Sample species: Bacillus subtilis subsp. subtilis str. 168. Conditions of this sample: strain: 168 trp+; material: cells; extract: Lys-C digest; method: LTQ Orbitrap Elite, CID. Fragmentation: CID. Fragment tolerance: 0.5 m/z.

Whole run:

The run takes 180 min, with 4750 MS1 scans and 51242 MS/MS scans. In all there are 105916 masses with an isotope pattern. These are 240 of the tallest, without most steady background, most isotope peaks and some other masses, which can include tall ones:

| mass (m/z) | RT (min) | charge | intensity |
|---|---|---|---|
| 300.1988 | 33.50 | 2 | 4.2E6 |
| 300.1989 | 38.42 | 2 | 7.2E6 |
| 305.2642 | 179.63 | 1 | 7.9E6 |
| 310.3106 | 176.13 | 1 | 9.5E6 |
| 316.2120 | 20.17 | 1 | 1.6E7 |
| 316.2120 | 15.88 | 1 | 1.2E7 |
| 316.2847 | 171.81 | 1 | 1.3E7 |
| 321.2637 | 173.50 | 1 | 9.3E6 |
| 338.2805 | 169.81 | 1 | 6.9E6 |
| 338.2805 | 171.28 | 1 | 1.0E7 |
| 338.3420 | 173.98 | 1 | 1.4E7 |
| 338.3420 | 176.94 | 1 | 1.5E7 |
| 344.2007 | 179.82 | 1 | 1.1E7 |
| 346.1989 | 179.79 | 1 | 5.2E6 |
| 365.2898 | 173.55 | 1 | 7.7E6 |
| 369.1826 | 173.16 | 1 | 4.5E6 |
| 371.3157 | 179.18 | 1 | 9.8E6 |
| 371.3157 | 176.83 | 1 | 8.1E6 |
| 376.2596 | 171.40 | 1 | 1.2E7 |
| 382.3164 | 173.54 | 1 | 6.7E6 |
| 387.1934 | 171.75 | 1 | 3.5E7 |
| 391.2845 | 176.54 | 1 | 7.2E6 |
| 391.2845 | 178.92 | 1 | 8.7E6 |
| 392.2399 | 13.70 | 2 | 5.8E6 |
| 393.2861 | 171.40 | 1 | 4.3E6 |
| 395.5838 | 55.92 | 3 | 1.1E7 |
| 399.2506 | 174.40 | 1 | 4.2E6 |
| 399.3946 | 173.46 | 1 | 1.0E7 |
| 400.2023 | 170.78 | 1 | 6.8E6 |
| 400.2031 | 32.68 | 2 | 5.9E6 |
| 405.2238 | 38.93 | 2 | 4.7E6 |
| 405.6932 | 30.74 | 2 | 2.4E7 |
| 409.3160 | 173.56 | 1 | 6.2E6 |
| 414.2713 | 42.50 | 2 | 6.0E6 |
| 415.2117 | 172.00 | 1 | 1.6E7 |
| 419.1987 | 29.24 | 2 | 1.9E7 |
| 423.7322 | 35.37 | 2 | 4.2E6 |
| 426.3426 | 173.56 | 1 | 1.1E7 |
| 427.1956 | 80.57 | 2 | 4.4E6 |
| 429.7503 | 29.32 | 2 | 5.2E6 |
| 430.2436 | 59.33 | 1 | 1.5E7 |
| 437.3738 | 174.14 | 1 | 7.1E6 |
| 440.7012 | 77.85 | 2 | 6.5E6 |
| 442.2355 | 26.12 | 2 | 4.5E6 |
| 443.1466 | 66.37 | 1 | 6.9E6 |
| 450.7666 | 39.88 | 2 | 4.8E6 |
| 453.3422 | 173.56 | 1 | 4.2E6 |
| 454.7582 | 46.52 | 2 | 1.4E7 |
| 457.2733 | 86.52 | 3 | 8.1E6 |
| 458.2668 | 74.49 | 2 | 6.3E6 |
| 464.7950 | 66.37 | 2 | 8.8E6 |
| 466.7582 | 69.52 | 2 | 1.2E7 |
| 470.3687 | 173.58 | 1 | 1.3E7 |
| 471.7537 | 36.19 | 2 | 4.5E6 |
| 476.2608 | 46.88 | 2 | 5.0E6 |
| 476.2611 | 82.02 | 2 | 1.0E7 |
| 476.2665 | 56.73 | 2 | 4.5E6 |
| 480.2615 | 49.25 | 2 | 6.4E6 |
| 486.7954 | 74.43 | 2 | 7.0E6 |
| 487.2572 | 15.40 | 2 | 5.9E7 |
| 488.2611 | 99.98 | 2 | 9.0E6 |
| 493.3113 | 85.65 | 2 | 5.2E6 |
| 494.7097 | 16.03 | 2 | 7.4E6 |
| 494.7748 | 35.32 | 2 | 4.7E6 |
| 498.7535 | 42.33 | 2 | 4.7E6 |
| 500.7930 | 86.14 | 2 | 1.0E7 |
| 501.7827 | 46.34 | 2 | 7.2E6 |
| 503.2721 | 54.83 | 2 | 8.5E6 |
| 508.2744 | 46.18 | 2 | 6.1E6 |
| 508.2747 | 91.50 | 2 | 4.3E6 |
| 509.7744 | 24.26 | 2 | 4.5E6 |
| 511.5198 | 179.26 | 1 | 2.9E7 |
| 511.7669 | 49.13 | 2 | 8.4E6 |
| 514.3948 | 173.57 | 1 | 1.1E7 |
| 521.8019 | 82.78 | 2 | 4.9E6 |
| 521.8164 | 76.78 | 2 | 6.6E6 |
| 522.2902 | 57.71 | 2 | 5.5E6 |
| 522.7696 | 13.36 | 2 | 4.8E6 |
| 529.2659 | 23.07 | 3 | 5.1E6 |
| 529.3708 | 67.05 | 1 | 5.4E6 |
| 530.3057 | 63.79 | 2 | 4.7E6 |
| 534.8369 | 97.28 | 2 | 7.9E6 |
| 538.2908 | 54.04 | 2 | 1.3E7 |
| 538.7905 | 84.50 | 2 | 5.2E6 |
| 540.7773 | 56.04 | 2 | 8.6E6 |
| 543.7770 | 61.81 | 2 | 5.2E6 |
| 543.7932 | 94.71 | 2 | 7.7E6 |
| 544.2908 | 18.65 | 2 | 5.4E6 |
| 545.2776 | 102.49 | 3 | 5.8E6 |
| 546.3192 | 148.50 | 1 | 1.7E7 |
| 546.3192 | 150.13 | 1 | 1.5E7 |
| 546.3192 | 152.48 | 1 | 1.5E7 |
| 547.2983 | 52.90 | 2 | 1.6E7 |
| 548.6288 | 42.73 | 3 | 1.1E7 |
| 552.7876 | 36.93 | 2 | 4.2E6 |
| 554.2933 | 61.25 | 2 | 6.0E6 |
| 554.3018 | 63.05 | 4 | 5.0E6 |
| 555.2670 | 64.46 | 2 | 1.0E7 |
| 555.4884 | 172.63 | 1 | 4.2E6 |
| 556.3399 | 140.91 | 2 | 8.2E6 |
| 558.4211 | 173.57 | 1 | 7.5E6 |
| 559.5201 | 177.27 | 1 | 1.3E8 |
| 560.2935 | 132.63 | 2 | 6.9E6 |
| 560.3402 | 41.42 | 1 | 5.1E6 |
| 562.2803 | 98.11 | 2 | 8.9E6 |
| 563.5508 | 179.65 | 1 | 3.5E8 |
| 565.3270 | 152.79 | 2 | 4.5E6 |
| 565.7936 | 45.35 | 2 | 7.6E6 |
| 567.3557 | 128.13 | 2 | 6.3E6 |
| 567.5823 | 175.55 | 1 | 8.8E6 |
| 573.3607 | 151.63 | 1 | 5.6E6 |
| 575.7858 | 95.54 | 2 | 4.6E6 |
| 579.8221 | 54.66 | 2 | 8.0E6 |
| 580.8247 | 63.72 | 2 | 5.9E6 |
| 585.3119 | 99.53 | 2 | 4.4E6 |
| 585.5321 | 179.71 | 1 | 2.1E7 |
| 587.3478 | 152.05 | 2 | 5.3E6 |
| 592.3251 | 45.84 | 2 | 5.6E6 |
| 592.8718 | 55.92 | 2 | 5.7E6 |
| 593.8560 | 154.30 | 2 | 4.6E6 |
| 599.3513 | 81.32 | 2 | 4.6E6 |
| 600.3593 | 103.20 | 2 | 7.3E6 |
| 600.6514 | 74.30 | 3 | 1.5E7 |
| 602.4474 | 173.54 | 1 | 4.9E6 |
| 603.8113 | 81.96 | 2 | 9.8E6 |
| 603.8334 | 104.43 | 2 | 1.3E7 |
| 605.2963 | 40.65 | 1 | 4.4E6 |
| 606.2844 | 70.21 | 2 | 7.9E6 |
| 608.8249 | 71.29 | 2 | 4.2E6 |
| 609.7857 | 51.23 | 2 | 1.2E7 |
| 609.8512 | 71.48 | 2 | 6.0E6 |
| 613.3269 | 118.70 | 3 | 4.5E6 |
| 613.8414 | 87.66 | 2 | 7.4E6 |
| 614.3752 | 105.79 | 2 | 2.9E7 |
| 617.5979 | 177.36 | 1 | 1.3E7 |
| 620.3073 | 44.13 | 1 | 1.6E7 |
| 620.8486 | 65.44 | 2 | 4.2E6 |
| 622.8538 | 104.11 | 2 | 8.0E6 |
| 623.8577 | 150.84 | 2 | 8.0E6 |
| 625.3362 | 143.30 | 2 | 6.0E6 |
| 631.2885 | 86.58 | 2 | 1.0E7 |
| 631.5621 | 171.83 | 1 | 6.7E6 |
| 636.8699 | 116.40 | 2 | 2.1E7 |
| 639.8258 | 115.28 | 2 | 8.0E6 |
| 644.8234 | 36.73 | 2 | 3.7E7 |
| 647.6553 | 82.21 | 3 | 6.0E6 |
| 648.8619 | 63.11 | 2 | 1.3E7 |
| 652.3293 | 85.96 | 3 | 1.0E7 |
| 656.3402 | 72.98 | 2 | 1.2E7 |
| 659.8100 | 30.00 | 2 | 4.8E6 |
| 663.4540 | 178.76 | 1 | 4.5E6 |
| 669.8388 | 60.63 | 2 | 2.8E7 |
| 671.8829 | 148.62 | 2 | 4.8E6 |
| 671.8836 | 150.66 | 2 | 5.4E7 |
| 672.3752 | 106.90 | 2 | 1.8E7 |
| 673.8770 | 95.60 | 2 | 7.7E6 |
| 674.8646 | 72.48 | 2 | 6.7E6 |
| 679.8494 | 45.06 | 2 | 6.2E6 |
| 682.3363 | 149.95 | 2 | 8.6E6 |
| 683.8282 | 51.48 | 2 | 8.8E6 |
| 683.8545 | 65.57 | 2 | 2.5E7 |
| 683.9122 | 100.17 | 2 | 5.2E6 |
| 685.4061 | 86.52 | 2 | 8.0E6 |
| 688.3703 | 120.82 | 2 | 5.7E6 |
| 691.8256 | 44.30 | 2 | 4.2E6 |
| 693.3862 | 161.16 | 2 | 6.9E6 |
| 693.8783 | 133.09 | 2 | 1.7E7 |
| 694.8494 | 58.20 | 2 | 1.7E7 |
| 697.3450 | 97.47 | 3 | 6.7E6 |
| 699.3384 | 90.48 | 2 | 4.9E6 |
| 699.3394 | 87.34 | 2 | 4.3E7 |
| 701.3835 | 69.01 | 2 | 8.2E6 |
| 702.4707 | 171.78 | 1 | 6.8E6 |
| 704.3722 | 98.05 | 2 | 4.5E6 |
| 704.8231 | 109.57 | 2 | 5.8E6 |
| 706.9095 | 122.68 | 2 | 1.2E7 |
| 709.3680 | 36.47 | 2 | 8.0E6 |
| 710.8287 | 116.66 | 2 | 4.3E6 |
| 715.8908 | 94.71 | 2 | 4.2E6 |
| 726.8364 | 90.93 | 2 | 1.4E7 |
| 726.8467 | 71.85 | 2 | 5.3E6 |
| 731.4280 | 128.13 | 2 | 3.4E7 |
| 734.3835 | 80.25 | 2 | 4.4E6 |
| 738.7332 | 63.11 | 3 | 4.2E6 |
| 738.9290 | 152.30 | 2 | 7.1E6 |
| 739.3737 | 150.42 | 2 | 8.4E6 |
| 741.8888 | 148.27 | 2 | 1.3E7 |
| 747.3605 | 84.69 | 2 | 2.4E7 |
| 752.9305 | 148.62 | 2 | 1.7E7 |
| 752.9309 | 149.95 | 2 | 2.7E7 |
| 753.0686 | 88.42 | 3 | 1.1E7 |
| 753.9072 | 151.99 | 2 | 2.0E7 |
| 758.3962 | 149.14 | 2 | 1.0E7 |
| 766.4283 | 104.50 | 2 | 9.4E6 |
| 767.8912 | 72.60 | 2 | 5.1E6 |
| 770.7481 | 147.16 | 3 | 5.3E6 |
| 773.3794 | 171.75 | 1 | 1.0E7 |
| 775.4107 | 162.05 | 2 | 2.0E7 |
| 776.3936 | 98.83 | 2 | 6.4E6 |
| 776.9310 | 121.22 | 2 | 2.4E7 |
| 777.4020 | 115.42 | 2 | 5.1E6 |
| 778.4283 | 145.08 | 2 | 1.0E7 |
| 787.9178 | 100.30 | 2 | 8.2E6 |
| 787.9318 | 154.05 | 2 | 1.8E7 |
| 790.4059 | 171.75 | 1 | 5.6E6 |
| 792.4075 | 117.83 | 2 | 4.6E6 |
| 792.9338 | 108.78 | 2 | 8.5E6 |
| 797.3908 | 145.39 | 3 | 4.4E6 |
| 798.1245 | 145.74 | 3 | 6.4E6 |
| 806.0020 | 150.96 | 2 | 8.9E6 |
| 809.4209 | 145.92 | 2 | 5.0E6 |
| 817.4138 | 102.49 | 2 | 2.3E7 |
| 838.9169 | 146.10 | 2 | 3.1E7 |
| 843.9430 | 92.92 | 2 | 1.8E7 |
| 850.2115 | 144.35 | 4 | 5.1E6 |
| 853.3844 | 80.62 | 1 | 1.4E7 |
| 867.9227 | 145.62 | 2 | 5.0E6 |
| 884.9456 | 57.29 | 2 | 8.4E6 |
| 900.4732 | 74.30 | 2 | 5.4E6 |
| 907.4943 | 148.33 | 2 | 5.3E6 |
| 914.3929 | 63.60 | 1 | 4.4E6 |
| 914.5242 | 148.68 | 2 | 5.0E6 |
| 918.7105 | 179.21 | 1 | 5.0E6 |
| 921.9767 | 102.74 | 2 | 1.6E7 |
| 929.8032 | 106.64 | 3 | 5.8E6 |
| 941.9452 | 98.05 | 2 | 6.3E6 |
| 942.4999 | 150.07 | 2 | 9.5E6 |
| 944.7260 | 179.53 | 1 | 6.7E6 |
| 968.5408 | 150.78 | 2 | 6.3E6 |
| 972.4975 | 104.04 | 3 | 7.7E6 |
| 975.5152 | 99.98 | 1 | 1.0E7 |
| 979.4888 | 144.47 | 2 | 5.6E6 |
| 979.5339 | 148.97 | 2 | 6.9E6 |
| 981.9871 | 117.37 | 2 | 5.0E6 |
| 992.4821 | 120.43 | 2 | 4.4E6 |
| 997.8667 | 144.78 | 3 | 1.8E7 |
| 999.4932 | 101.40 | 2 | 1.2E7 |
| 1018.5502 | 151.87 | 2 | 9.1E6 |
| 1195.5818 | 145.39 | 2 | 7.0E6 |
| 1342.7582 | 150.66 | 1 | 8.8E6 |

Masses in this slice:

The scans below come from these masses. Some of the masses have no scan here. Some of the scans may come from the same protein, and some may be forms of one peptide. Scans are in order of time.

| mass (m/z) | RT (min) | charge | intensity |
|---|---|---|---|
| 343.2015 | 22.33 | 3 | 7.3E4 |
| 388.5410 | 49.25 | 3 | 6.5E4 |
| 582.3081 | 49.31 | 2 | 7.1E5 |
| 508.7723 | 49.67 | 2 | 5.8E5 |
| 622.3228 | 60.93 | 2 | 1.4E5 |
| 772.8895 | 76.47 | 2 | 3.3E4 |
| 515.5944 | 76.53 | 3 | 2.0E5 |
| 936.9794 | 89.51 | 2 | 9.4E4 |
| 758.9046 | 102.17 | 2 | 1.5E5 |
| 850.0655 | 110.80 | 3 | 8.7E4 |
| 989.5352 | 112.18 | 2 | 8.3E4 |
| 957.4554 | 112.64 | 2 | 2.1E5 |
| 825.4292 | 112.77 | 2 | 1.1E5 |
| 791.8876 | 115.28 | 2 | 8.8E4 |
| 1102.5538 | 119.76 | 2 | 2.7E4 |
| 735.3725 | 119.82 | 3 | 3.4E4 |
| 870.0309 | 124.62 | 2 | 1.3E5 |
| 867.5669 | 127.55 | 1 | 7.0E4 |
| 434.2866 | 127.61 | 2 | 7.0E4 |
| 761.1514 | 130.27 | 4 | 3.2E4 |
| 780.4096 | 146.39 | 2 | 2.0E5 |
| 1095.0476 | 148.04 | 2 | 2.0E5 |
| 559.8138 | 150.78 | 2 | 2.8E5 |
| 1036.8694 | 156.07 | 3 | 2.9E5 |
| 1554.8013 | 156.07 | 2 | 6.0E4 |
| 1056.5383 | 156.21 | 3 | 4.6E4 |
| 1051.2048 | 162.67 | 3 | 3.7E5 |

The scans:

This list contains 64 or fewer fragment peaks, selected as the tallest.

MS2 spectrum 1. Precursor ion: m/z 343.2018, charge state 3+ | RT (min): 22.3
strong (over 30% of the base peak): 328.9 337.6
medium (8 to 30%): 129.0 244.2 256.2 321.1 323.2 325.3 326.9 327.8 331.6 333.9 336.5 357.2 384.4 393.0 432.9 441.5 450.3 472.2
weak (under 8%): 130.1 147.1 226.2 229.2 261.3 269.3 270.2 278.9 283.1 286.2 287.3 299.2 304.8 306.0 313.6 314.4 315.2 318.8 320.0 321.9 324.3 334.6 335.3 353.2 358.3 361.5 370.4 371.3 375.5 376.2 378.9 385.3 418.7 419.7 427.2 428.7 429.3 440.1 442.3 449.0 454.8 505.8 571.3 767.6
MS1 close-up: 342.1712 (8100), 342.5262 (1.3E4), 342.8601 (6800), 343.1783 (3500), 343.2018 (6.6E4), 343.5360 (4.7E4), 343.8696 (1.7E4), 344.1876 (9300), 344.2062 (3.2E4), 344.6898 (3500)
Matched peaks:
ion	m/z
y(1) +K	147.1
y(2) +P	244.2
y(3) +L	357.2
y(4) +D	472.2
y(5) +V	571.3
y(7)^2+ +RE	428.7
b(6)^2+	393.0
b(7)^2+ +P	441.5
y(1)-H2O	129.0
y(2)-H2O	226.2
parent-H2O^3+	337.6
y(3) M+1	358.3
Candidate sequences: {"[Carbamyl]-KREVDLPK": "80%", "K[Carbamyl]REVDLPK": "5%", "another sequence or form": "15%"}
From: Homoserine dehydrogenase (hom, P19582)

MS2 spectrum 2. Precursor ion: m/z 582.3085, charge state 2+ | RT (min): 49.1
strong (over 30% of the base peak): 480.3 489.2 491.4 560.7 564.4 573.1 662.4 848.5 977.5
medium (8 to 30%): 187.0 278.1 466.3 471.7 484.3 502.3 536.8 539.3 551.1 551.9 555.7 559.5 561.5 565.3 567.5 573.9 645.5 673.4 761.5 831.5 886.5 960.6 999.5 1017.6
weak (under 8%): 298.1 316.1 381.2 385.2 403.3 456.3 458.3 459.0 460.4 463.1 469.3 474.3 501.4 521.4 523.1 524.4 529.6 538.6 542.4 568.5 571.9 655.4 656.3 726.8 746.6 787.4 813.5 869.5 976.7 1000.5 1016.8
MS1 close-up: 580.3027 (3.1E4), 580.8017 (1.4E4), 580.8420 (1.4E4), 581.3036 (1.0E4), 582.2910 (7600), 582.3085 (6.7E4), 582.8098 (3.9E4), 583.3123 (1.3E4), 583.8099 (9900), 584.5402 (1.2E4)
Matched peaks:
ion	m/z
y(2) +MK	278.1
y(4) +NV	491.4
y(5) +K[Carbamyl]	662.4
y(6) +V	761.5
y(6)^2+	381.2
y(7) +S	848.5
y(8) +E	977.5
y(8)^2+	489.2
b(3) +SVE	316.1
b(4) +S	403.3
b(5) +V	502.3
b(6) +K[Carbamyl]	673.4
b(7) +N	787.4
b(8) +V	886.5
b(9) +M	1017.6
y(7)-NH3	831.5
y(8)-NH3	960.6
y(8)-H2O^2+	480.3
b(3)-H2O	298.1
b(4)-H2O	385.2
b(5)-H2O	484.3
b(6)-H2O	655.4
b(8)-NH3	869.5
b(9)-H2O	999.5
y(5)-NH3 or a(6)	645.5
parent-H2O^2+	573.1
Candidate sequences: {"SVESVK[Carbamyl]NVMK": "90%"}
From: Malate dehydrogenase (mdh, P49814)

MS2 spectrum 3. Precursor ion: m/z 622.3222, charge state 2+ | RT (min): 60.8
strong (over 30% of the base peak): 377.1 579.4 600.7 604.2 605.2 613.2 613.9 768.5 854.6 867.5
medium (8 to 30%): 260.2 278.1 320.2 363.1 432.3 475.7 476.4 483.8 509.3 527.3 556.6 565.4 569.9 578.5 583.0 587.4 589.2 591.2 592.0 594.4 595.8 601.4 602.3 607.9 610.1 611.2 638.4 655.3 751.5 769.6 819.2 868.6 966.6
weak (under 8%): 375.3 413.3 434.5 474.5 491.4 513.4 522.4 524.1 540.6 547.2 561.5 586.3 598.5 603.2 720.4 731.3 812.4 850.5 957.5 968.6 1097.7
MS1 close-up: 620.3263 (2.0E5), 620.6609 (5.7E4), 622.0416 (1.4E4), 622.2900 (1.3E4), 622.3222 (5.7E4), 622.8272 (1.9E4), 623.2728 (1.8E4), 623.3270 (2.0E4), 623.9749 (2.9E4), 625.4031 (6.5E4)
Matched peaks:
ion	m/z
y(3) +HEK	413.3
y(4) +N	527.3
y(5) +Q	655.3
y(6) +L	768.5
y(7) +V	867.5
y(7)^2+	434.5
y(8) +V	966.6
y(8)^2+	483.8
y(9)^2+ +Y	565.4
b(2) +[Carbamyl]-AY	278.1
b(3) +V	377.1
b(4) +V	476.4
b(8)	968.6
b(9) +E	1097.7
y(4)-H2O	509.3
y(5)-NH3	638.4
y(7)-NH3	850.5
b(2)-H2O	260.2
parent-H2O^2+	613.2
y(6) M+1	769.6
y(7) M+1	868.6
Candidate sequences: {"[Carbamyl]-AYVVLQNHEK": "80%", "another sequence or form": "20%"}
From: Uncharacterized acyl--CoA ligase YtcI (ytcI, C0SPB0), if the peptide is right

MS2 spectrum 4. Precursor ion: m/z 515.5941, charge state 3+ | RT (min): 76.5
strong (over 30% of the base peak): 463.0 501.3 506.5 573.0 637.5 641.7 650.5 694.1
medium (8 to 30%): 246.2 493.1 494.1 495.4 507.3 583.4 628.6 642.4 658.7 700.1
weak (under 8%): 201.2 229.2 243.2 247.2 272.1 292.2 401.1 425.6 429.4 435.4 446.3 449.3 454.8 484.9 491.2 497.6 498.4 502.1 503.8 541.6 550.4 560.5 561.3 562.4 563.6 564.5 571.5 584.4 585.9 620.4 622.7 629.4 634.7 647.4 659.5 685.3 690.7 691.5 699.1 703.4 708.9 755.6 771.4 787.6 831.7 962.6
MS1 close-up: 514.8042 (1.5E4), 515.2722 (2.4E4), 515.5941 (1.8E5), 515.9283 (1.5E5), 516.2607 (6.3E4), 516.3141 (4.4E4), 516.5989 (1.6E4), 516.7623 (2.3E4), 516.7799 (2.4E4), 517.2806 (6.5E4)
Matched peaks:
ion	m/z
y(2) +VK	246.2
y(4) +AE	446.3
y(5) +H	583.4
y(9)^2+	573.0
y(10)^2+ +E	637.5
y(11)^2+ +L	694.1
y(11)^3+	463.0
b(2) +[Carbamyl]-DL	272.1
b(3) +E	401.1
b(7)	962.6
b(8)^2+ +H	550.4
b(9)^2+ +A	585.9
b(10)^2+ +E	650.5
b(11)^2+ +V	700.1
y(10)-H2O^2+	628.6
b(5)-NH3	703.4
y(5) M+1	584.4
Candidate sequences: {"[Carbamyl]-DLEYRIEHAEVK": "85%", "another sequence or form": "15%"}
From: Uncharacterized acyl--CoA ligase YtcI (ytcI, C0SPB0)

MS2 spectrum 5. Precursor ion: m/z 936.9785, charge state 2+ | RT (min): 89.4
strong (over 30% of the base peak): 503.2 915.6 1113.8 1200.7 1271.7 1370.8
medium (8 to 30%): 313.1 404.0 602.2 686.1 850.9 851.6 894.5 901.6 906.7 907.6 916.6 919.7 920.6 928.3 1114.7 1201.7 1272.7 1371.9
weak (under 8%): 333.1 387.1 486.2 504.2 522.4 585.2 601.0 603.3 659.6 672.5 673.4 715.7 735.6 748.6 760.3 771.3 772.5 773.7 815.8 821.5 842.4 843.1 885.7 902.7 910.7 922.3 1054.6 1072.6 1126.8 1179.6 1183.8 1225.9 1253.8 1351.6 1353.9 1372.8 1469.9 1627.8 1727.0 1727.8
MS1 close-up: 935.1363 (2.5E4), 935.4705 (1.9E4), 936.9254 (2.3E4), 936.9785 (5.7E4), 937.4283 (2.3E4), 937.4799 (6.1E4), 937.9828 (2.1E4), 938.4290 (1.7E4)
Matched peaks:
ion	m/z
y(6)	659.6
y(7) +I	772.5
y(8) +E	901.6
y(10) +PD	1113.8
y(11) +S	1200.7
y(11)^2+	601.0
y(12) +A	1271.7
y(13) +V	1370.8
y(14) +V	1469.9
y(14)^2+	735.6
y(16)^2+ +C[Carbamidomethyl]A	850.9
b(2) +[Carbamyl]-EC[Carbamidomethyl]	333.1
b(3) +A	404.0
b(5) +VV	602.2
b(6) +A	673.4
b(7) +S	760.3
b(15)	1627.8
b(16) +V	1727.0
y(11)-NH3	1183.8
y(12)-H2O	1253.8
b(4) or y(5)	503.2
y(13)^2+ or b(12)^2+	686.1
parent-H2O^2+	928.3
b(5) M+1	603.3
y(7) M+1	773.7
y(8) M+1	902.7
y(10) M+1	1114.7
y(11) M+1	1201.7
y(12) M+1	1272.7
y(13) M+1	1371.9
b(16) M+1	1727.8
Candidate sequences: {"[Carbamyl]-EC[Carbamidomethyl]AVVASPDEIRGSIVK": "90%"}
From: Uncharacterized acyl--CoA ligase YtcI (ytcI, C0SPB0)

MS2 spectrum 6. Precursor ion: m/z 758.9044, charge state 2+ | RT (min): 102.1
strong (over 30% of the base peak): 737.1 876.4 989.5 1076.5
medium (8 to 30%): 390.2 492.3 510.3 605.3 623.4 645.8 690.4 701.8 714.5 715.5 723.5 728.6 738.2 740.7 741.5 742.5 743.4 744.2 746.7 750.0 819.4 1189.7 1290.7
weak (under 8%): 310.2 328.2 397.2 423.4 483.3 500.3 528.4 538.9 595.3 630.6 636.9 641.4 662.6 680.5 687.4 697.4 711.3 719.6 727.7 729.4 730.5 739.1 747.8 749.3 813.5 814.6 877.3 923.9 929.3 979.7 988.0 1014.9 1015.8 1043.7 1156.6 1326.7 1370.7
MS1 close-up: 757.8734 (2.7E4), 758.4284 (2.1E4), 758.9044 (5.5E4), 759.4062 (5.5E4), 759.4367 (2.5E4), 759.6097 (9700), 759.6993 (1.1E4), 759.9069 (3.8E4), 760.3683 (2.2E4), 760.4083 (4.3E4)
Matched peaks:
ion	m/z
y(3) +GWK	390.2
y(6) +NDA	690.4
y(7) +E	819.4
y(8) +G	876.4
y(9) +I	989.5
y(10) +S	1076.5
y(10)^2+	538.9
y(11) +L	1189.7
y(11)^2+	595.3
y(12) +T	1290.7
y(12)^2+	645.8
b(3) +LIT	328.2
b(5) +LS	528.4
b(6) +I	641.4
b(13)	1370.7
b(3)-H2O	310.2
b(4)-H2O	423.4
b(5)-H2O	510.3
b(6)-H2O	623.4
b(7)-H2O	680.5
a(5)	500.3
parent-H2O^2+	750.0
y(8) M+1	877.3
Candidate sequences: {"LITLSIGENDAGWK": "99%"}
From: Uncharacterized acyl--CoA ligase YtcI (ytcI, C0SPB0)

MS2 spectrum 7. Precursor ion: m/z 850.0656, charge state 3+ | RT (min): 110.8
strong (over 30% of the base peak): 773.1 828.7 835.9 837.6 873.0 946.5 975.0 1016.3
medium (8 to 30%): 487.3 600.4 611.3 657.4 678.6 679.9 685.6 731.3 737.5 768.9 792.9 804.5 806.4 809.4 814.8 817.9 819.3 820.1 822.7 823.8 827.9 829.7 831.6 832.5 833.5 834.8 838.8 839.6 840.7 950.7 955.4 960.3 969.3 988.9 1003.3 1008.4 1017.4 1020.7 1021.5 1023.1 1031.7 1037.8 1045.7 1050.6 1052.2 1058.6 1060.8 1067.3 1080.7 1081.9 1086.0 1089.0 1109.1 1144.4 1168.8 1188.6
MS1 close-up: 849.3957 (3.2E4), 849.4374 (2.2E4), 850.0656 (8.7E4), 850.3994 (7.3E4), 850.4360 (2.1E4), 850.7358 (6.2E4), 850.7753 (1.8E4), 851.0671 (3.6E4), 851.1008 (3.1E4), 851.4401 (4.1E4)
Matched peaks:
ion	m/z
y(13)^2+	679.9
y(14)^2+ +D	737.5
y(15)^2+ +A	773.1
y(16)^2+ +E	837.6
y(17)^2+ +A	873.0
y(18)^2+ +F	946.5
y(19)^2+ +G	975.0
y(20)^2+ +L	1031.7
y(21)^2+ +D	1089.0
y(23)^2+ +AQ	1188.6
b(4)	487.3
b(6) +LG	657.4
Candidate sequences: {"[Carbamyl]-EAQDLGFAEADPTSDVEGLDAARK": "35%", "another sequence or form": "65%"}
From: Homoserine dehydrogenase (hom, P19582), if the peptide is right

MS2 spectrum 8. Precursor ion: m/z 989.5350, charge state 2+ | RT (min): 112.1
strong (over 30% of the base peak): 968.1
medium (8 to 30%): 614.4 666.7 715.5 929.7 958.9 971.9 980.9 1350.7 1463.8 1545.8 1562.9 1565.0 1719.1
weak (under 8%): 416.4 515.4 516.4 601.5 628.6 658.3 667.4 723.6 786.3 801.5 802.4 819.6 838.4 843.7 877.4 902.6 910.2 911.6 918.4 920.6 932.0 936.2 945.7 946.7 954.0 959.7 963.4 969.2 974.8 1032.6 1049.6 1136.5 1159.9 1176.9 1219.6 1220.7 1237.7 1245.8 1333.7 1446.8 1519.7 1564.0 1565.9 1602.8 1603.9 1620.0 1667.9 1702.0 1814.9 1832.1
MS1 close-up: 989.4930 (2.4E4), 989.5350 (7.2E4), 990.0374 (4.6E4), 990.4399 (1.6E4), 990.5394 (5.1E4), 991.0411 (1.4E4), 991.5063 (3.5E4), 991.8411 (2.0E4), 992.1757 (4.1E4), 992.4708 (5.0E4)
Matched peaks:
ion	m/z
y(4)	416.4
y(5) +V	515.4
y(6) +L	628.6
y(9) +STL	929.7
y(11) +TE	1159.9
y(15)	1565.0
b(7)	819.6
b(8) +T	920.6
b(9) +E	1049.6
b(10) +S	1136.5
b(11) +T	1237.7
b(12) +L	1350.7
b(13) +L	1463.8
b(14) +V	1562.9
b(15) +G	1620.0
b(16) +V	1719.1
b(17) +L	1832.1
y(7)-H2O	723.6
b(7)-H2O	801.5
b(8)-H2O	902.6
b(9)-NH3	1032.6
b(11)-H2O	1219.6
b(12)-NH3	1333.7
b(13)-NH3	1446.8
b(14)-NH3	1545.8
b(15)-NH3	1602.8
b(16)-NH3	1702.0
parent-H2O^2+	980.9
b(14) M+1	1564.0
y(15) M+1	1565.9
b(15)-NH3 M+1	1603.9
Candidate sequences: {"[Carbamyl]-VRDGYGQTESTLLVGVLK": "80%", "another sequence or form": "20%"}
From: Uncharacterized acyl--CoA ligase YtcI (ytcI, C0SPB0), if the peptide is right

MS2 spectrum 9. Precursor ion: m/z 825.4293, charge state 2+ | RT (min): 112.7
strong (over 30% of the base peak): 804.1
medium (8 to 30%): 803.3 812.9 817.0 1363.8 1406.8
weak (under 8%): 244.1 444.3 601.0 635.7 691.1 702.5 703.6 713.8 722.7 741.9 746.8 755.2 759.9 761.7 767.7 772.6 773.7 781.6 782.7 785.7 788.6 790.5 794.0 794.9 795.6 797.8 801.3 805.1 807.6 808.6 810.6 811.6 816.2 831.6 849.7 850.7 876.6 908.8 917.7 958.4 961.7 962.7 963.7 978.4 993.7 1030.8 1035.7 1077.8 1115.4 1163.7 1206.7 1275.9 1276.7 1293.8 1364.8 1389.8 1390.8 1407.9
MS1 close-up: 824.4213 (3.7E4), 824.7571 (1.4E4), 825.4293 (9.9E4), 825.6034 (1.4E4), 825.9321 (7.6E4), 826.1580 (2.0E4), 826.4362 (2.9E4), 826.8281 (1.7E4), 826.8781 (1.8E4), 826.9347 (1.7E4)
Matched peaks:
ion	m/z
y(2) +PK	244.1
y(4) +SL	444.3
b(5)	702.5
b(7) +EF	978.4
b(9) +VE	1206.7
b(11) +SL	1406.8
a(6)	803.3
b(11) M+1	1407.9
Candidate sequences: {"[Carbamyl]-YPREIEFVESLPK": "80%", "another sequence or form": "20%"}
From: Uncharacterized acyl--CoA ligase YtcI (ytcI, C0SPB0), if the peptide is right

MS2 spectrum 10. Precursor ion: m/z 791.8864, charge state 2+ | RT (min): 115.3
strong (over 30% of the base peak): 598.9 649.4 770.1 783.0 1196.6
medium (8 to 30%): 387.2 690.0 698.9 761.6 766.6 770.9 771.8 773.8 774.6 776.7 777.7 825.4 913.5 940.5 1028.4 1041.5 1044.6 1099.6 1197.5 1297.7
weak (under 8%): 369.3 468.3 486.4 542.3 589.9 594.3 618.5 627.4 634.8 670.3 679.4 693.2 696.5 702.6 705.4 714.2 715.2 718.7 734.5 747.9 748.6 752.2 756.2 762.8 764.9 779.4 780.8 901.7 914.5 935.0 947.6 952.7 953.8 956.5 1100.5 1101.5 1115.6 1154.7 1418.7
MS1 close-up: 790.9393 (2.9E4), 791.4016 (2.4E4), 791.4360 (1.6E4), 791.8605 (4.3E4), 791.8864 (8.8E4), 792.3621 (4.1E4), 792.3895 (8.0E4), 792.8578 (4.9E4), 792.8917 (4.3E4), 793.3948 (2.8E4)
Matched peaks:
ion	m/z
y(4)	468.3
y(6) +DI	696.5
y(7) +E	825.4
y(8) +D	940.5
y(9) +T	1041.5
y(10) +I	1154.7
b(5)	542.3
b(10)	1115.6
y(6)-NH3	679.4
b(13)-H2O	1418.7
parent-H2O^2+	783.0
Candidate sequences: {"[Carbamyl]-GISQITDEDISFSK": "30%", "another sequence or form": "70%"}
From: Homoserine dehydrogenase (hom, P19582), if the peptide is right

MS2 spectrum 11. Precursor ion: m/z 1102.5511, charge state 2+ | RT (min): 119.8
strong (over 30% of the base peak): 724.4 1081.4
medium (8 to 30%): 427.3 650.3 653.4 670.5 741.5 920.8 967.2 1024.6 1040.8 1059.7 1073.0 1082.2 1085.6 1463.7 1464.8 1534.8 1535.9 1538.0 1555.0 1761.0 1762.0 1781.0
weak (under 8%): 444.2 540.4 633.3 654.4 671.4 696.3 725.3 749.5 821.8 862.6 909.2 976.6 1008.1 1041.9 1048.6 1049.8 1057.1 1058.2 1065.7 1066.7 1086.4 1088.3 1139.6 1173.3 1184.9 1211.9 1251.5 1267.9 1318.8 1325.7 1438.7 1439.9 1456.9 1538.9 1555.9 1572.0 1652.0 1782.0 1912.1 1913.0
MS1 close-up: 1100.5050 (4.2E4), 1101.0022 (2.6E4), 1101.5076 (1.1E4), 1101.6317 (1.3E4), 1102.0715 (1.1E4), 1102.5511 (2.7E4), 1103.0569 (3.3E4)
Matched peaks:
ion	m/z
y(5)	650.3
y(6) +V	749.5
y(7) +L	862.6
y(8) +N	976.6
y(9) +Y	1139.6
y(12) +PVQ	1463.7
y(13) +A	1534.8
y(15) +LI	1761.0
b(3) +[Carbamyl]-RED	444.2
b(5) +LI	670.5
b(6) +A	741.5
b(9) +PVQ	1065.7
b(13)	1555.0
y(5)-NH3	633.3
b(3)-NH3	427.3
b(4)-NH3	540.4
b(5)-NH3	653.4
b(6)-NH3	724.4
b(9)-NH3	1048.6
b(11)-NH3	1325.7
b(13)-NH3	1538.0
b(14)-NH3	1652.0
b(15)-NH3	1781.0
b(16)-NH3	1912.1
b(5)-NH3 M+1	654.4
b(5) M+1	671.4
b(6)-NH3 M+1	725.3
b(9)-NH3 M+1	1049.8
b(9) M+1	1066.7
y(12) M+1	1464.8
y(13) M+1	1535.9
b(13)-NH3 M+1	1538.9
b(13) M+1	1555.9
y(15) M+1	1762.0
b(15)-NH3 M+1	1782.0
b(16)-NH3 M+1	1913.0
Candidate sequences: {"[Carbamyl]-REDLIAPVQYNLVNEMEK": "85%", "another sequence or form": "15%"}
From: Uncharacterized acyl--CoA ligase YtcI (ytcI, C0SPB0)

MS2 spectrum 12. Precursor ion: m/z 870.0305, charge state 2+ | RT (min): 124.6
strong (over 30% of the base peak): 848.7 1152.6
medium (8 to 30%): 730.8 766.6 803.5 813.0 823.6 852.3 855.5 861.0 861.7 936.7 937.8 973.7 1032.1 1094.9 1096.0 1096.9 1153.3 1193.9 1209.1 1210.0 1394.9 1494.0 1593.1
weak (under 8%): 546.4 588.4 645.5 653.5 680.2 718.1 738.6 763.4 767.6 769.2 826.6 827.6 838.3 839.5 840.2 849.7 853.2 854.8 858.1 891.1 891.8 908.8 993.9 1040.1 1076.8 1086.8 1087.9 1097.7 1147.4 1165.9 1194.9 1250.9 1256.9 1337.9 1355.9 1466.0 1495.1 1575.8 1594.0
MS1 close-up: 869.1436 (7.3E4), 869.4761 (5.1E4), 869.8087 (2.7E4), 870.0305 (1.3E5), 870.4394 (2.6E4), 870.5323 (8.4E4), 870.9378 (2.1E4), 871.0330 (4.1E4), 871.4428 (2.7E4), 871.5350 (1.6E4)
Matched peaks:
ion	m/z
y(6)	546.4
y(7) +V	645.5
y(9) +GT	803.5
y(11) +GL	973.7
y(12) +L	1086.8
y(14) +GL	1256.9
y(15) +V	1355.9
y(17)^2+ +IR	813.0
b(6)	653.5
b(7) +L	766.6
b(8) +G	823.6
b(9) +L	936.7
b(10) +G	993.9
b(11) +T	1094.9
b(12) +V	1193.9
b(13) +G	1250.9
b(15) +SG	1394.9
b(16) +V	1494.0
b(17) +V	1593.1
b(11)-H2O	1076.8
a(7)	738.6
a(12)	1165.9
a(16)	1466.0
parent-H2O^2+	861.0
b(7) M+1	767.6
b(9) M+1	937.8
y(12) M+1	1087.9
b(12) M+1	1194.9
b(17) M+1	1594.0
Candidate sequences: {"[Carbamyl]-AIRVGLLGLGTVGSGVVK": "80%", "another sequence or form": "20%"}
From: Homoserine dehydrogenase (hom, P19582), if the peptide is right

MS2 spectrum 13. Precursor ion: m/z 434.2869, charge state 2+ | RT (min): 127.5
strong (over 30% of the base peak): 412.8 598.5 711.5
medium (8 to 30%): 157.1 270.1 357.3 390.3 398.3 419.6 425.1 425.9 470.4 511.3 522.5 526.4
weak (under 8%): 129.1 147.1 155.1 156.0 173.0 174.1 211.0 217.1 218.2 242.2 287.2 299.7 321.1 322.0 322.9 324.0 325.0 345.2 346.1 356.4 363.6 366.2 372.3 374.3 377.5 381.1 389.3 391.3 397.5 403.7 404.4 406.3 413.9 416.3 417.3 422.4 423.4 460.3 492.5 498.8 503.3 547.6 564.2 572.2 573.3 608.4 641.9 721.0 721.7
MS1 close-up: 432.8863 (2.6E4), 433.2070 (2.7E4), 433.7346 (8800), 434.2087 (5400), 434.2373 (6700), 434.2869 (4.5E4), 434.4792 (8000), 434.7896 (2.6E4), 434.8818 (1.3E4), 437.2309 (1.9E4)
Matched peaks:
ion	m/z
y(1) +K	147.1
y(3) +PI	357.3
y(4) +L	470.4
y(5) +Q	598.5
y(6) +L	711.5
b(1) +[Carbamyl]-I	157.1
b(2) +L	270.1
b(3) +Q	398.3
b(4) +L	511.3
b(5) +P	608.4
parent-H2O^2+	425.1
Candidate sequences: {"[Carbamyl]-ILQLPIK": "85%", "another sequence or form": "15%"}
From: Homoserine dehydrogenase (hom, P19582)

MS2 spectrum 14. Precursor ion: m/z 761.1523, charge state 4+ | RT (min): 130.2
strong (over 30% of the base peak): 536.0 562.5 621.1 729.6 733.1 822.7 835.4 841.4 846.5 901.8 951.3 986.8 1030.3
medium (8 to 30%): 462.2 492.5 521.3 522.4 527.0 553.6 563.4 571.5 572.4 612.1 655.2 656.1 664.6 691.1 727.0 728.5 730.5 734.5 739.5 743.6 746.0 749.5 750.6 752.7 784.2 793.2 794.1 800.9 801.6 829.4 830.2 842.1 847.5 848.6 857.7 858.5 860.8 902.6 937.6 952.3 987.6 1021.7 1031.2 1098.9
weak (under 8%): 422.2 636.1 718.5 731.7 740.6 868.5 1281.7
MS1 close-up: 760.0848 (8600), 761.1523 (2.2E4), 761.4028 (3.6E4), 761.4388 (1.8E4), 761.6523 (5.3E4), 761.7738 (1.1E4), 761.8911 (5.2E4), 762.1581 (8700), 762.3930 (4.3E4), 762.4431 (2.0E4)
Matched peaks:
ion	m/z
y(3) +FQK	422.2
y(4) +V	521.3
y(5) +D	636.1
y(6) +I	749.5
y(12)^2+	729.6
y(14)^2+ +GE	822.7
y(16)^2+ +SA	901.8
y(17)^2+ +V	951.3
y(18)^2+ +A	986.8
y(19)^2+ +S	1030.3
y(20)^2+ +H	1098.9
b(3) +[Carbamyl]-RFD	462.2
b(7)	846.5
b(8)^2+ +H	492.5
b(9)^2+ +S	536.0
b(10)^2+ +A	571.5
b(11)^2+ +V	621.1
b(12)^2+ +S	664.6
b(14)^2+ +AG	728.5
b(15)^2+ +E	793.2
y(24)-H2O^2+	1281.7
b(7)-NH3	829.4
b(13)-H2O^2+	691.1
y(20)^3+ or b(6)	733.1
b(16)^2+ or b(23)^3+	841.4
y(4) M+1	522.4
b(7) M+1	847.5
Candidate sequences: {"[Carbamyl]-RFDLSALHSAVSAGEPLNREVIDVFQK": "80%", "another sequence or form": "20%"}
From: Uncharacterized acyl--CoA ligase YtcI (ytcI, C0SPB0), if the peptide is right

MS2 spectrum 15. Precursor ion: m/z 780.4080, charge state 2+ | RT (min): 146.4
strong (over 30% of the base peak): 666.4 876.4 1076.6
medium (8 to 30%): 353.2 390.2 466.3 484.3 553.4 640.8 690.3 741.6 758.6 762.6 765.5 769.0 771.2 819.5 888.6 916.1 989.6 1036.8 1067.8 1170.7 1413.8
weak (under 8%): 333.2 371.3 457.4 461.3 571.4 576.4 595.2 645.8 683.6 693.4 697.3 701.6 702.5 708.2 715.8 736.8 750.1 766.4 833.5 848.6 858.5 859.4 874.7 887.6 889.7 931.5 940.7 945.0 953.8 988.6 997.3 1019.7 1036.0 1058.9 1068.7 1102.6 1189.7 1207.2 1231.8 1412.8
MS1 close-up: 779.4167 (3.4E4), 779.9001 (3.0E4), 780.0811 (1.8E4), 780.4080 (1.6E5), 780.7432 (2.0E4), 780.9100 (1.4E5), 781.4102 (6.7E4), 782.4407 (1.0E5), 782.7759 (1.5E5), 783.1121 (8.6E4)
Against scan 6, the neutral mass is about 43.01 Da heavier. Recurring here: scan 6's y(3), y(6), y(7), y(8), y(9), y(10), y(11) and y(12)^2+. Shifted by that mass: that scan's b(3) to 371.3, b(5) to 571.4, b(13) to 1413.8.
Matched peaks:
ion	m/z
y(2) +WK	333.2
y(3) +G	390.2
y(4) +A	461.3
y(5) +D	576.4
y(6) +N	690.3
y(7) +E	819.5
y(8) +G	876.4
y(9) +I	989.6
y(10) +S	1076.6
y(11) +L	1189.7
y(12)^2+ +T	645.8
y(13)^2+ +I	702.5
b(3) +[Carbamyl]-LIT	371.3
b(4) +L	484.3
b(5) +S	571.4
b(7) +IG	741.6
b(11)	1170.7
b(13) +GW	1413.8
y(8)-H2O	858.5
y(8)-NH3	859.4
b(3)-H2O	353.2
b(4)-H2O	466.3
b(5)-H2O	553.4
b(6)-H2O	666.4
Candidate sequences: {"[Carbamyl]-LITLSIGENDAGWK": "85%", "another sequence or form": "15%"}
From: Uncharacterized acyl--CoA ligase YtcI (ytcI, C0SPB0)

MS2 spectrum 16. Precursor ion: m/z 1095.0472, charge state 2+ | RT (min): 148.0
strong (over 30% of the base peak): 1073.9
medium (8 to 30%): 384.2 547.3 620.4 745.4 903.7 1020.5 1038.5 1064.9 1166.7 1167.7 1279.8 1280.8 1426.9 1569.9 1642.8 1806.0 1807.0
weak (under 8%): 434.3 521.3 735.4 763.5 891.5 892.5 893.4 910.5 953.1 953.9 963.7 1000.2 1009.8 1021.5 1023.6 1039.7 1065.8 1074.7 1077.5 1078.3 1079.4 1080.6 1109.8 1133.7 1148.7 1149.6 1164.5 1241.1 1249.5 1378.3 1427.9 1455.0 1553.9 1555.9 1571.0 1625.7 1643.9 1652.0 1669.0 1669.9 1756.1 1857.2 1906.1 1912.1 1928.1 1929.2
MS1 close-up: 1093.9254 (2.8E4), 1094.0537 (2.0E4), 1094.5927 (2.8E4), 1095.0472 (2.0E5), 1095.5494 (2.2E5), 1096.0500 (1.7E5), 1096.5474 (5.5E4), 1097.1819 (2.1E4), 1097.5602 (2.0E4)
Matched peaks:
ion	m/z
y(4)	434.3
y(5) +S	521.3
y(6) +V	620.4
y(8) +RD	891.5
y(9) +F	1038.5
y(10) +A	1109.8
y(11) +G	1166.7
y(12) +I	1279.8
y(13) +F	1426.9
y(14) +E	1555.9
y(15) +S	1642.8
y(16) +Y	1806.0
y(16)^2+	903.7
y(17)^2+ +V	953.1
y(18)^2+ +I	1009.8
b(4)	384.2
b(5) +Y	547.3
b(7) +SE	763.5
b(8) +F	910.5
b(9) +I	1023.6
b(10) +G	1080.6
b(13) +AFR	1455.0
b(14) +D	1569.9
b(15) +V	1669.0
b(16) +S	1756.1
b(18) +TA	1928.1
y(9)-H2O	1020.5
y(11)-H2O	1148.7
y(15)-NH3	1625.7
b(7)-H2O	745.4
b(11)-H2O	1133.7
b(15)-NH3	1652.0
y(9) M+1	1039.7
y(11) M+1	1167.7
y(13) M+1	1427.9
b(14) M+1	1571.0
y(15) M+1	1643.9
b(15) M+1	1669.9
y(16) M+1	1807.0
b(18) M+1	1929.2
Candidate sequences: {"[Carbamyl]-GAIVYSEFIGAFRDVSTADK": "75%", "another sequence or form": "25%"}
From: Uncharacterized acyl--CoA ligase YtcI (ytcI, C0SPB0), if the peptide is right

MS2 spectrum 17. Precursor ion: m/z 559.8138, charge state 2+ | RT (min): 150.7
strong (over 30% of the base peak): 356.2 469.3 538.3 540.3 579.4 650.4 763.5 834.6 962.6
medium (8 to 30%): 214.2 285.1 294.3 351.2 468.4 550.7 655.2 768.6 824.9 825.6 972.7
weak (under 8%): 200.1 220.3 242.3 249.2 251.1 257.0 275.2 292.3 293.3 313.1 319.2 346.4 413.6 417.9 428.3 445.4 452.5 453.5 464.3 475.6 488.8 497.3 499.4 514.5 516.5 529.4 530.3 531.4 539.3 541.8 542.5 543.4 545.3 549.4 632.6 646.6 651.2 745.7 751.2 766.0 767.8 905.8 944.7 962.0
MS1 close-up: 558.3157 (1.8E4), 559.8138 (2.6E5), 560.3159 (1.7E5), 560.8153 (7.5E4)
Matched peaks:
ion	m/z
y(2) +FK	294.3
y(3) +G	351.2
y(4) +L	464.3
y(5) +D	579.4
y(6) +A	650.4
y(7) +L	763.5
y(8) +A	834.6
y(8)^2+	417.9
y(9)^2+ +A	453.5
y(10) +G	962.6
b(2) +[Carbamyl]-IG	214.2
b(3) +A	285.1
b(4) +A	356.2
b(5) +L	469.3
b(6) +A	540.3
b(7) +D	655.2
b(8) +L	768.6
b(9) +G	825.6
b(10) +F	972.7
parent-H2O^2+	550.7
Candidate sequences: {"[Carbamyl]-IGAALADLGFK": "90%"}
From: Uncharacterized acyl--CoA ligase YtcI (ytcI, C0SPB0)

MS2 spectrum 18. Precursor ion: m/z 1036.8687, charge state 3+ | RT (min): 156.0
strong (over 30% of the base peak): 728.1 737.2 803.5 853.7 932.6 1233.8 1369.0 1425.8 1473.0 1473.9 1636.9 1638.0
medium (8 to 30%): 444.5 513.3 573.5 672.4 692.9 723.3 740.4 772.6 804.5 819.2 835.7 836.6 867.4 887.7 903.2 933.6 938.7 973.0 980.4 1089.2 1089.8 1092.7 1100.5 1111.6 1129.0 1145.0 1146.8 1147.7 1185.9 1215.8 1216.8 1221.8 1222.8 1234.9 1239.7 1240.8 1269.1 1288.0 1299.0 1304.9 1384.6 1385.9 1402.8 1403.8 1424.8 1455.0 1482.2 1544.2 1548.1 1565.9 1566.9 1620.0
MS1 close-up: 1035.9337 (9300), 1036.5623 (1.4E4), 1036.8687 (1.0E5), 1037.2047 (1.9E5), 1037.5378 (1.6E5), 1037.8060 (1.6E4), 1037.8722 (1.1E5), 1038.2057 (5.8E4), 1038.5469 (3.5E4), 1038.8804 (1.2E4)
Matched peaks:
ion	m/z
y(4)	444.5
y(5) +E	573.5
y(6) +V	672.4
y(7) +M	803.5
y(8) +E	932.6
y(10) +LT	1146.8
y(11) +S	1233.8
y(12) +A	1304.9
y(14) +PA	1473.0
y(14)^2+	737.2
y(15)^2+ +A	772.6
y(21)^2+	1100.5
y(22)^2+ +G	1129.0
y(25)^2+ +NLL	1299.0
b(6)	513.3
b(8) +NL	740.4
b(9) +L	853.7
b(14)	1239.7
b(15) +Y	1402.8
b(16) +Y	1565.9
b(17) +A	1636.9
b(17)^2+	819.2
b(18)^2+ +P	867.4
b(19)^2+ +A	903.2
b(20)^2+ +A	938.7
b(23)^2+ +SLT	1089.2
b(26)^2+ +EMV	1269.1
b(28)^2+ +EA	1369.0
b(30)^2+ +IL	1482.2
y(11)-H2O	1215.8
b(9)-NH3	836.6
b(14)-H2O	1221.8
b(14)-NH3	1222.8
b(24)-H2O^2+	1145.0
y(7) M+1	804.5
y(8) M+1	933.6
y(10) M+1	1147.7
y(11)-H2O M+1	1216.8
y(11) M+1	1234.9
b(14) M+1	1240.8
b(15) M+1	1403.8
y(14) M+1	1473.9
b(16) M+1	1566.9
b(17) M+1	1638.0
Candidate sequences: {"GGGEIVNLLGNGSAYYAPAASLTEMVEAILK": "99%"}
From: Malate dehydrogenase (mdh, P49814)

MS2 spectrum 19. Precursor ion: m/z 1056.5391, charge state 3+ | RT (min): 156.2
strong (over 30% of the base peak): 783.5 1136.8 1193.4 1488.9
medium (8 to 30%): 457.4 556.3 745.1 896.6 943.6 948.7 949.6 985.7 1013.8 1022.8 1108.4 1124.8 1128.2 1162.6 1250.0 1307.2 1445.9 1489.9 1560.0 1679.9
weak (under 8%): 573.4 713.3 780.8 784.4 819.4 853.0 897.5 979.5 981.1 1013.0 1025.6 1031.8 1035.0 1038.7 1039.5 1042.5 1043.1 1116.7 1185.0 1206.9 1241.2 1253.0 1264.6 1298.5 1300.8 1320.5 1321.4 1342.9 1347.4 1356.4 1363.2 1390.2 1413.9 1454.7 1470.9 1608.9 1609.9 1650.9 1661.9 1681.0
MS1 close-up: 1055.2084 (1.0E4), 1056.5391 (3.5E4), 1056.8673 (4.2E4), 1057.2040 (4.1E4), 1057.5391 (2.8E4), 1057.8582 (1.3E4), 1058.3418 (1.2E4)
Matched peaks:
ion	m/z
y(5)	573.4
y(7) +M[Oxidation]V	819.4
y(8) +E	948.7
y(10) +LT	1162.6
y(14)	1488.9
y(14)^2+	745.1
y(15) +A	1560.0
y(15)^2+	780.8
y(17)^2+ +YY	943.6
y(18)^2+ +A	979.5
y(19)^2+ +S	1022.8
y(21)^2+ +NG	1108.4
y(22)^2+ +G	1136.8
y(23)^2+ +L	1193.4
y(25)^2+ +NL	1307.2
y(26)^2+ +V	1356.4
b(5)	457.4
b(6) +V	556.3
b(8) +NL	783.5
b(9) +L	896.6
b(12) +GNG	1124.8
b(16)	1608.9
b(17) +A	1679.9
y(9)-H2O	1031.8
y(14)-H2O	1470.9
y(19)-H2O^2+	1013.8
b(17)-H2O	1661.9
y(24)^2+ or y(11)	1250.0
b(15) or b(29)-H2O^2+	1445.9
b(8) M+1	784.4
b(9) M+1	897.5
y(14) M+1	1489.9
b(16) M+1	1609.9
b(17) M+1	1681.0
Candidate sequences: {"[Carbamyl]-GGGEIVNLLGNGSAYYAPAASLTEM[Oxidation]VEAILK": "80%", "another sequence or form": "20%"}
From: Malate dehydrogenase (mdh, P49814), if the peptide is right

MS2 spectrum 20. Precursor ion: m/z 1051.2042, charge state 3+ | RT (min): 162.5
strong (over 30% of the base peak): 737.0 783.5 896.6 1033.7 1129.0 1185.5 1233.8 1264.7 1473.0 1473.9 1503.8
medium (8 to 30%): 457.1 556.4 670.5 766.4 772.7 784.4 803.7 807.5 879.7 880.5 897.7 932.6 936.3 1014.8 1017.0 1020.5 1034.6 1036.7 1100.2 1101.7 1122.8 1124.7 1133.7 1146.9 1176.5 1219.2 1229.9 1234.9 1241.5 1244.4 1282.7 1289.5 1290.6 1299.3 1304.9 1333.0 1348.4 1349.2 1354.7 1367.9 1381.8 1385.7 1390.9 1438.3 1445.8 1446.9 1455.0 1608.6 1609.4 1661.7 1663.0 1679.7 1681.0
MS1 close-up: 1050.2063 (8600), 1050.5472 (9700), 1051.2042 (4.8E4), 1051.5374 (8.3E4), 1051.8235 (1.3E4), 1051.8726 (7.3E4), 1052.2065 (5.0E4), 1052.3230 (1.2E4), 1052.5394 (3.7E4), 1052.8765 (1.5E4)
Relative to scan 18, the neutral mass is about 43.01 Da heavier. Shared peaks include that scan's y(10), y(11), y(12), y(14), y(14)^2+, y(15)^2+, y(21)^2+ and y(22)^2+. Shifted by that mass: that scan's b(8) to 783.5, b(9) to 896.6, b(14) to 1282.7, b(15) to 1445.8, b(17) to 1679.7.
Matched peaks:
ion	m/z
y(7)	803.7
y(8) +E	932.6
y(9) +T	1033.7
y(10) +L	1146.9
y(11) +S	1233.8
y(12) +A	1304.9
y(14) +PA	1473.0
y(14)^2+	737.0
y(15)^2+ +A	772.7
y(19)^2+	1014.8
y(21)^2+ +NG	1100.2
y(22)^2+ +G	1129.0
y(23)^2+ +L	1185.5
y(26)^2+ +VNL	1348.4
b(5)	457.1
b(7) +VN	670.5
b(8) +L	783.5
b(9) +L	896.6
b(12) +GNG	1124.7
b(14) +SA	1282.7
b(15) +Y	1445.8
b(17) +YA	1679.7
b(27)^2+	1354.7
b(8)-NH3	766.4
b(14)-H2O	1264.7
b(23)-H2O^2+	1101.7
b(6) or y(5)-NH3	556.4
b(26)^2+ or y(25)-NH3^2+	1290.6
b(8) M+1	784.4
b(9) M+1	897.7
y(9) M+1	1034.6
y(11) M+1	1234.9
y(14) M+1	1473.9
Candidate sequences: {"[Carbamyl]-GGGEIVNLLGNGSAYYAPAASLTEMVEAILK": "70%", "another sequence or form": "30%"}
From: Malate dehydrogenase (mdh, P49814), if the peptide is right

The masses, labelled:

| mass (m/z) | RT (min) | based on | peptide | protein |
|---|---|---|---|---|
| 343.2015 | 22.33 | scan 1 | [Carbamyl]-KREVDLPK (site uncertain) | hom |
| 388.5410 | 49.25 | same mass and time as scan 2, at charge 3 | SVESVK[Carbamyl]NVMK | mdh |
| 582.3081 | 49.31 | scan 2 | SVESVK[Carbamyl]NVMK | mdh |
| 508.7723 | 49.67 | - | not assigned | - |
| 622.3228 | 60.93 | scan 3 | [Carbamyl]-AYVVLQNHEK (uncertain) | ytcI, if the peptide is right |
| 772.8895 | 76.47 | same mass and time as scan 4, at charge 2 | [Carbamyl]-DLEYRIEHAEVK | ytcI |
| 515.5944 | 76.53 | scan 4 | [Carbamyl]-DLEYRIEHAEVK | ytcI |
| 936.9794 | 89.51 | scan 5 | [Carbamyl]-EC[Carbamidomethyl]AVVASPDEIRGSIVK | ytcI |
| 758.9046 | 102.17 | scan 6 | LITLSIGENDAGWK | ytcI |
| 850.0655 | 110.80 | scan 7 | [Carbamyl]-EAQDLGFAEADPTSDVEGLDAARK (only a guess) | hom, if the peptide is right |
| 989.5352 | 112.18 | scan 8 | [Carbamyl]-VRDGYGQTESTLLVGVLK (uncertain) | ytcI, if the peptide is right |
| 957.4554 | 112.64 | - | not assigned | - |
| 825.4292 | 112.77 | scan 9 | [Carbamyl]-YPREIEFVESLPK (uncertain) | ytcI, if the peptide is right |
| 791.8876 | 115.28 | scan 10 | [Carbamyl]-GISQITDEDISFSK (only a guess) | hom, if the peptide is right |
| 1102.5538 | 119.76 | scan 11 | [Carbamyl]-REDLIAPVQYNLVNEMEK | ytcI |
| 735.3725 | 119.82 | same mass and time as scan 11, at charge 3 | [Carbamyl]-REDLIAPVQYNLVNEMEK | ytcI |
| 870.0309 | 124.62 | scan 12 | [Carbamyl]-AIRVGLLGLGTVGSGVVK (uncertain) | hom, if the peptide is right |
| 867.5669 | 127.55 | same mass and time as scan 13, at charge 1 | [Carbamyl]-ILQLPIK | hom |
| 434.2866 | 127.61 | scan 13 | [Carbamyl]-ILQLPIK | hom |
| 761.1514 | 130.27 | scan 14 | [Carbamyl]-RFDLSALHSAVSAGEPLNREVIDVFQK (uncertain) | ytcI, if the peptide is right |
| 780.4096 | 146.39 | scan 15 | [Carbamyl]-LITLSIGENDAGWK | ytcI |
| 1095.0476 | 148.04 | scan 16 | [Carbamyl]-GAIVYSEFIGAFRDVSTADK (uncertain) | ytcI, if the peptide is right |
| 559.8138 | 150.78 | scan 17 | [Carbamyl]-IGAALADLGFK | ytcI |
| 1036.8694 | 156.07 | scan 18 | GGGEIVNLLGNGSAYYAPAASLTEMVEAILK | mdh |
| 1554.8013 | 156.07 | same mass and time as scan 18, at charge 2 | GGGEIVNLLGNGSAYYAPAASLTEMVEAILK | mdh |
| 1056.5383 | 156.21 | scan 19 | [Carbamyl]-GGGEIVNLLGNGSAYYAPAASLTEM[Oxidation]VEAILK (uncertain) | mdh, if the peptide is right |
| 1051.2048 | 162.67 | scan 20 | [Carbamyl]-GGGEIVNLLGNGSAYYAPAASLTEMVEAILK (uncertain) | mdh, if the peptide is right |

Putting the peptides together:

- Scans 1 and 13: 2 peptides of Homoserine dehydrogenase (hom, P19582). These scans cover residues 50-57 and 379-385 of its 433 residues. Scans 7, 10 and 12 may belong here too.
- Scans 2 and 18: 2 peptides of Malate dehydrogenase (mdh, P49814). These scans cover residues 217-247 and 300-309 of its 312 residues. Scans 19 and 20 may belong here too.
- Scans 4, 5, 6, 11, 15 and 17: 5 peptides of Uncharacterized acyl--CoA ligase YtcI (ytcI, C0SPB0). These scans cover residues 4-21, 55-65, 105-116, 137-150 and 445-461 of its 529 residues. Scans 3, 8, 9, 14 and 16 may belong here too.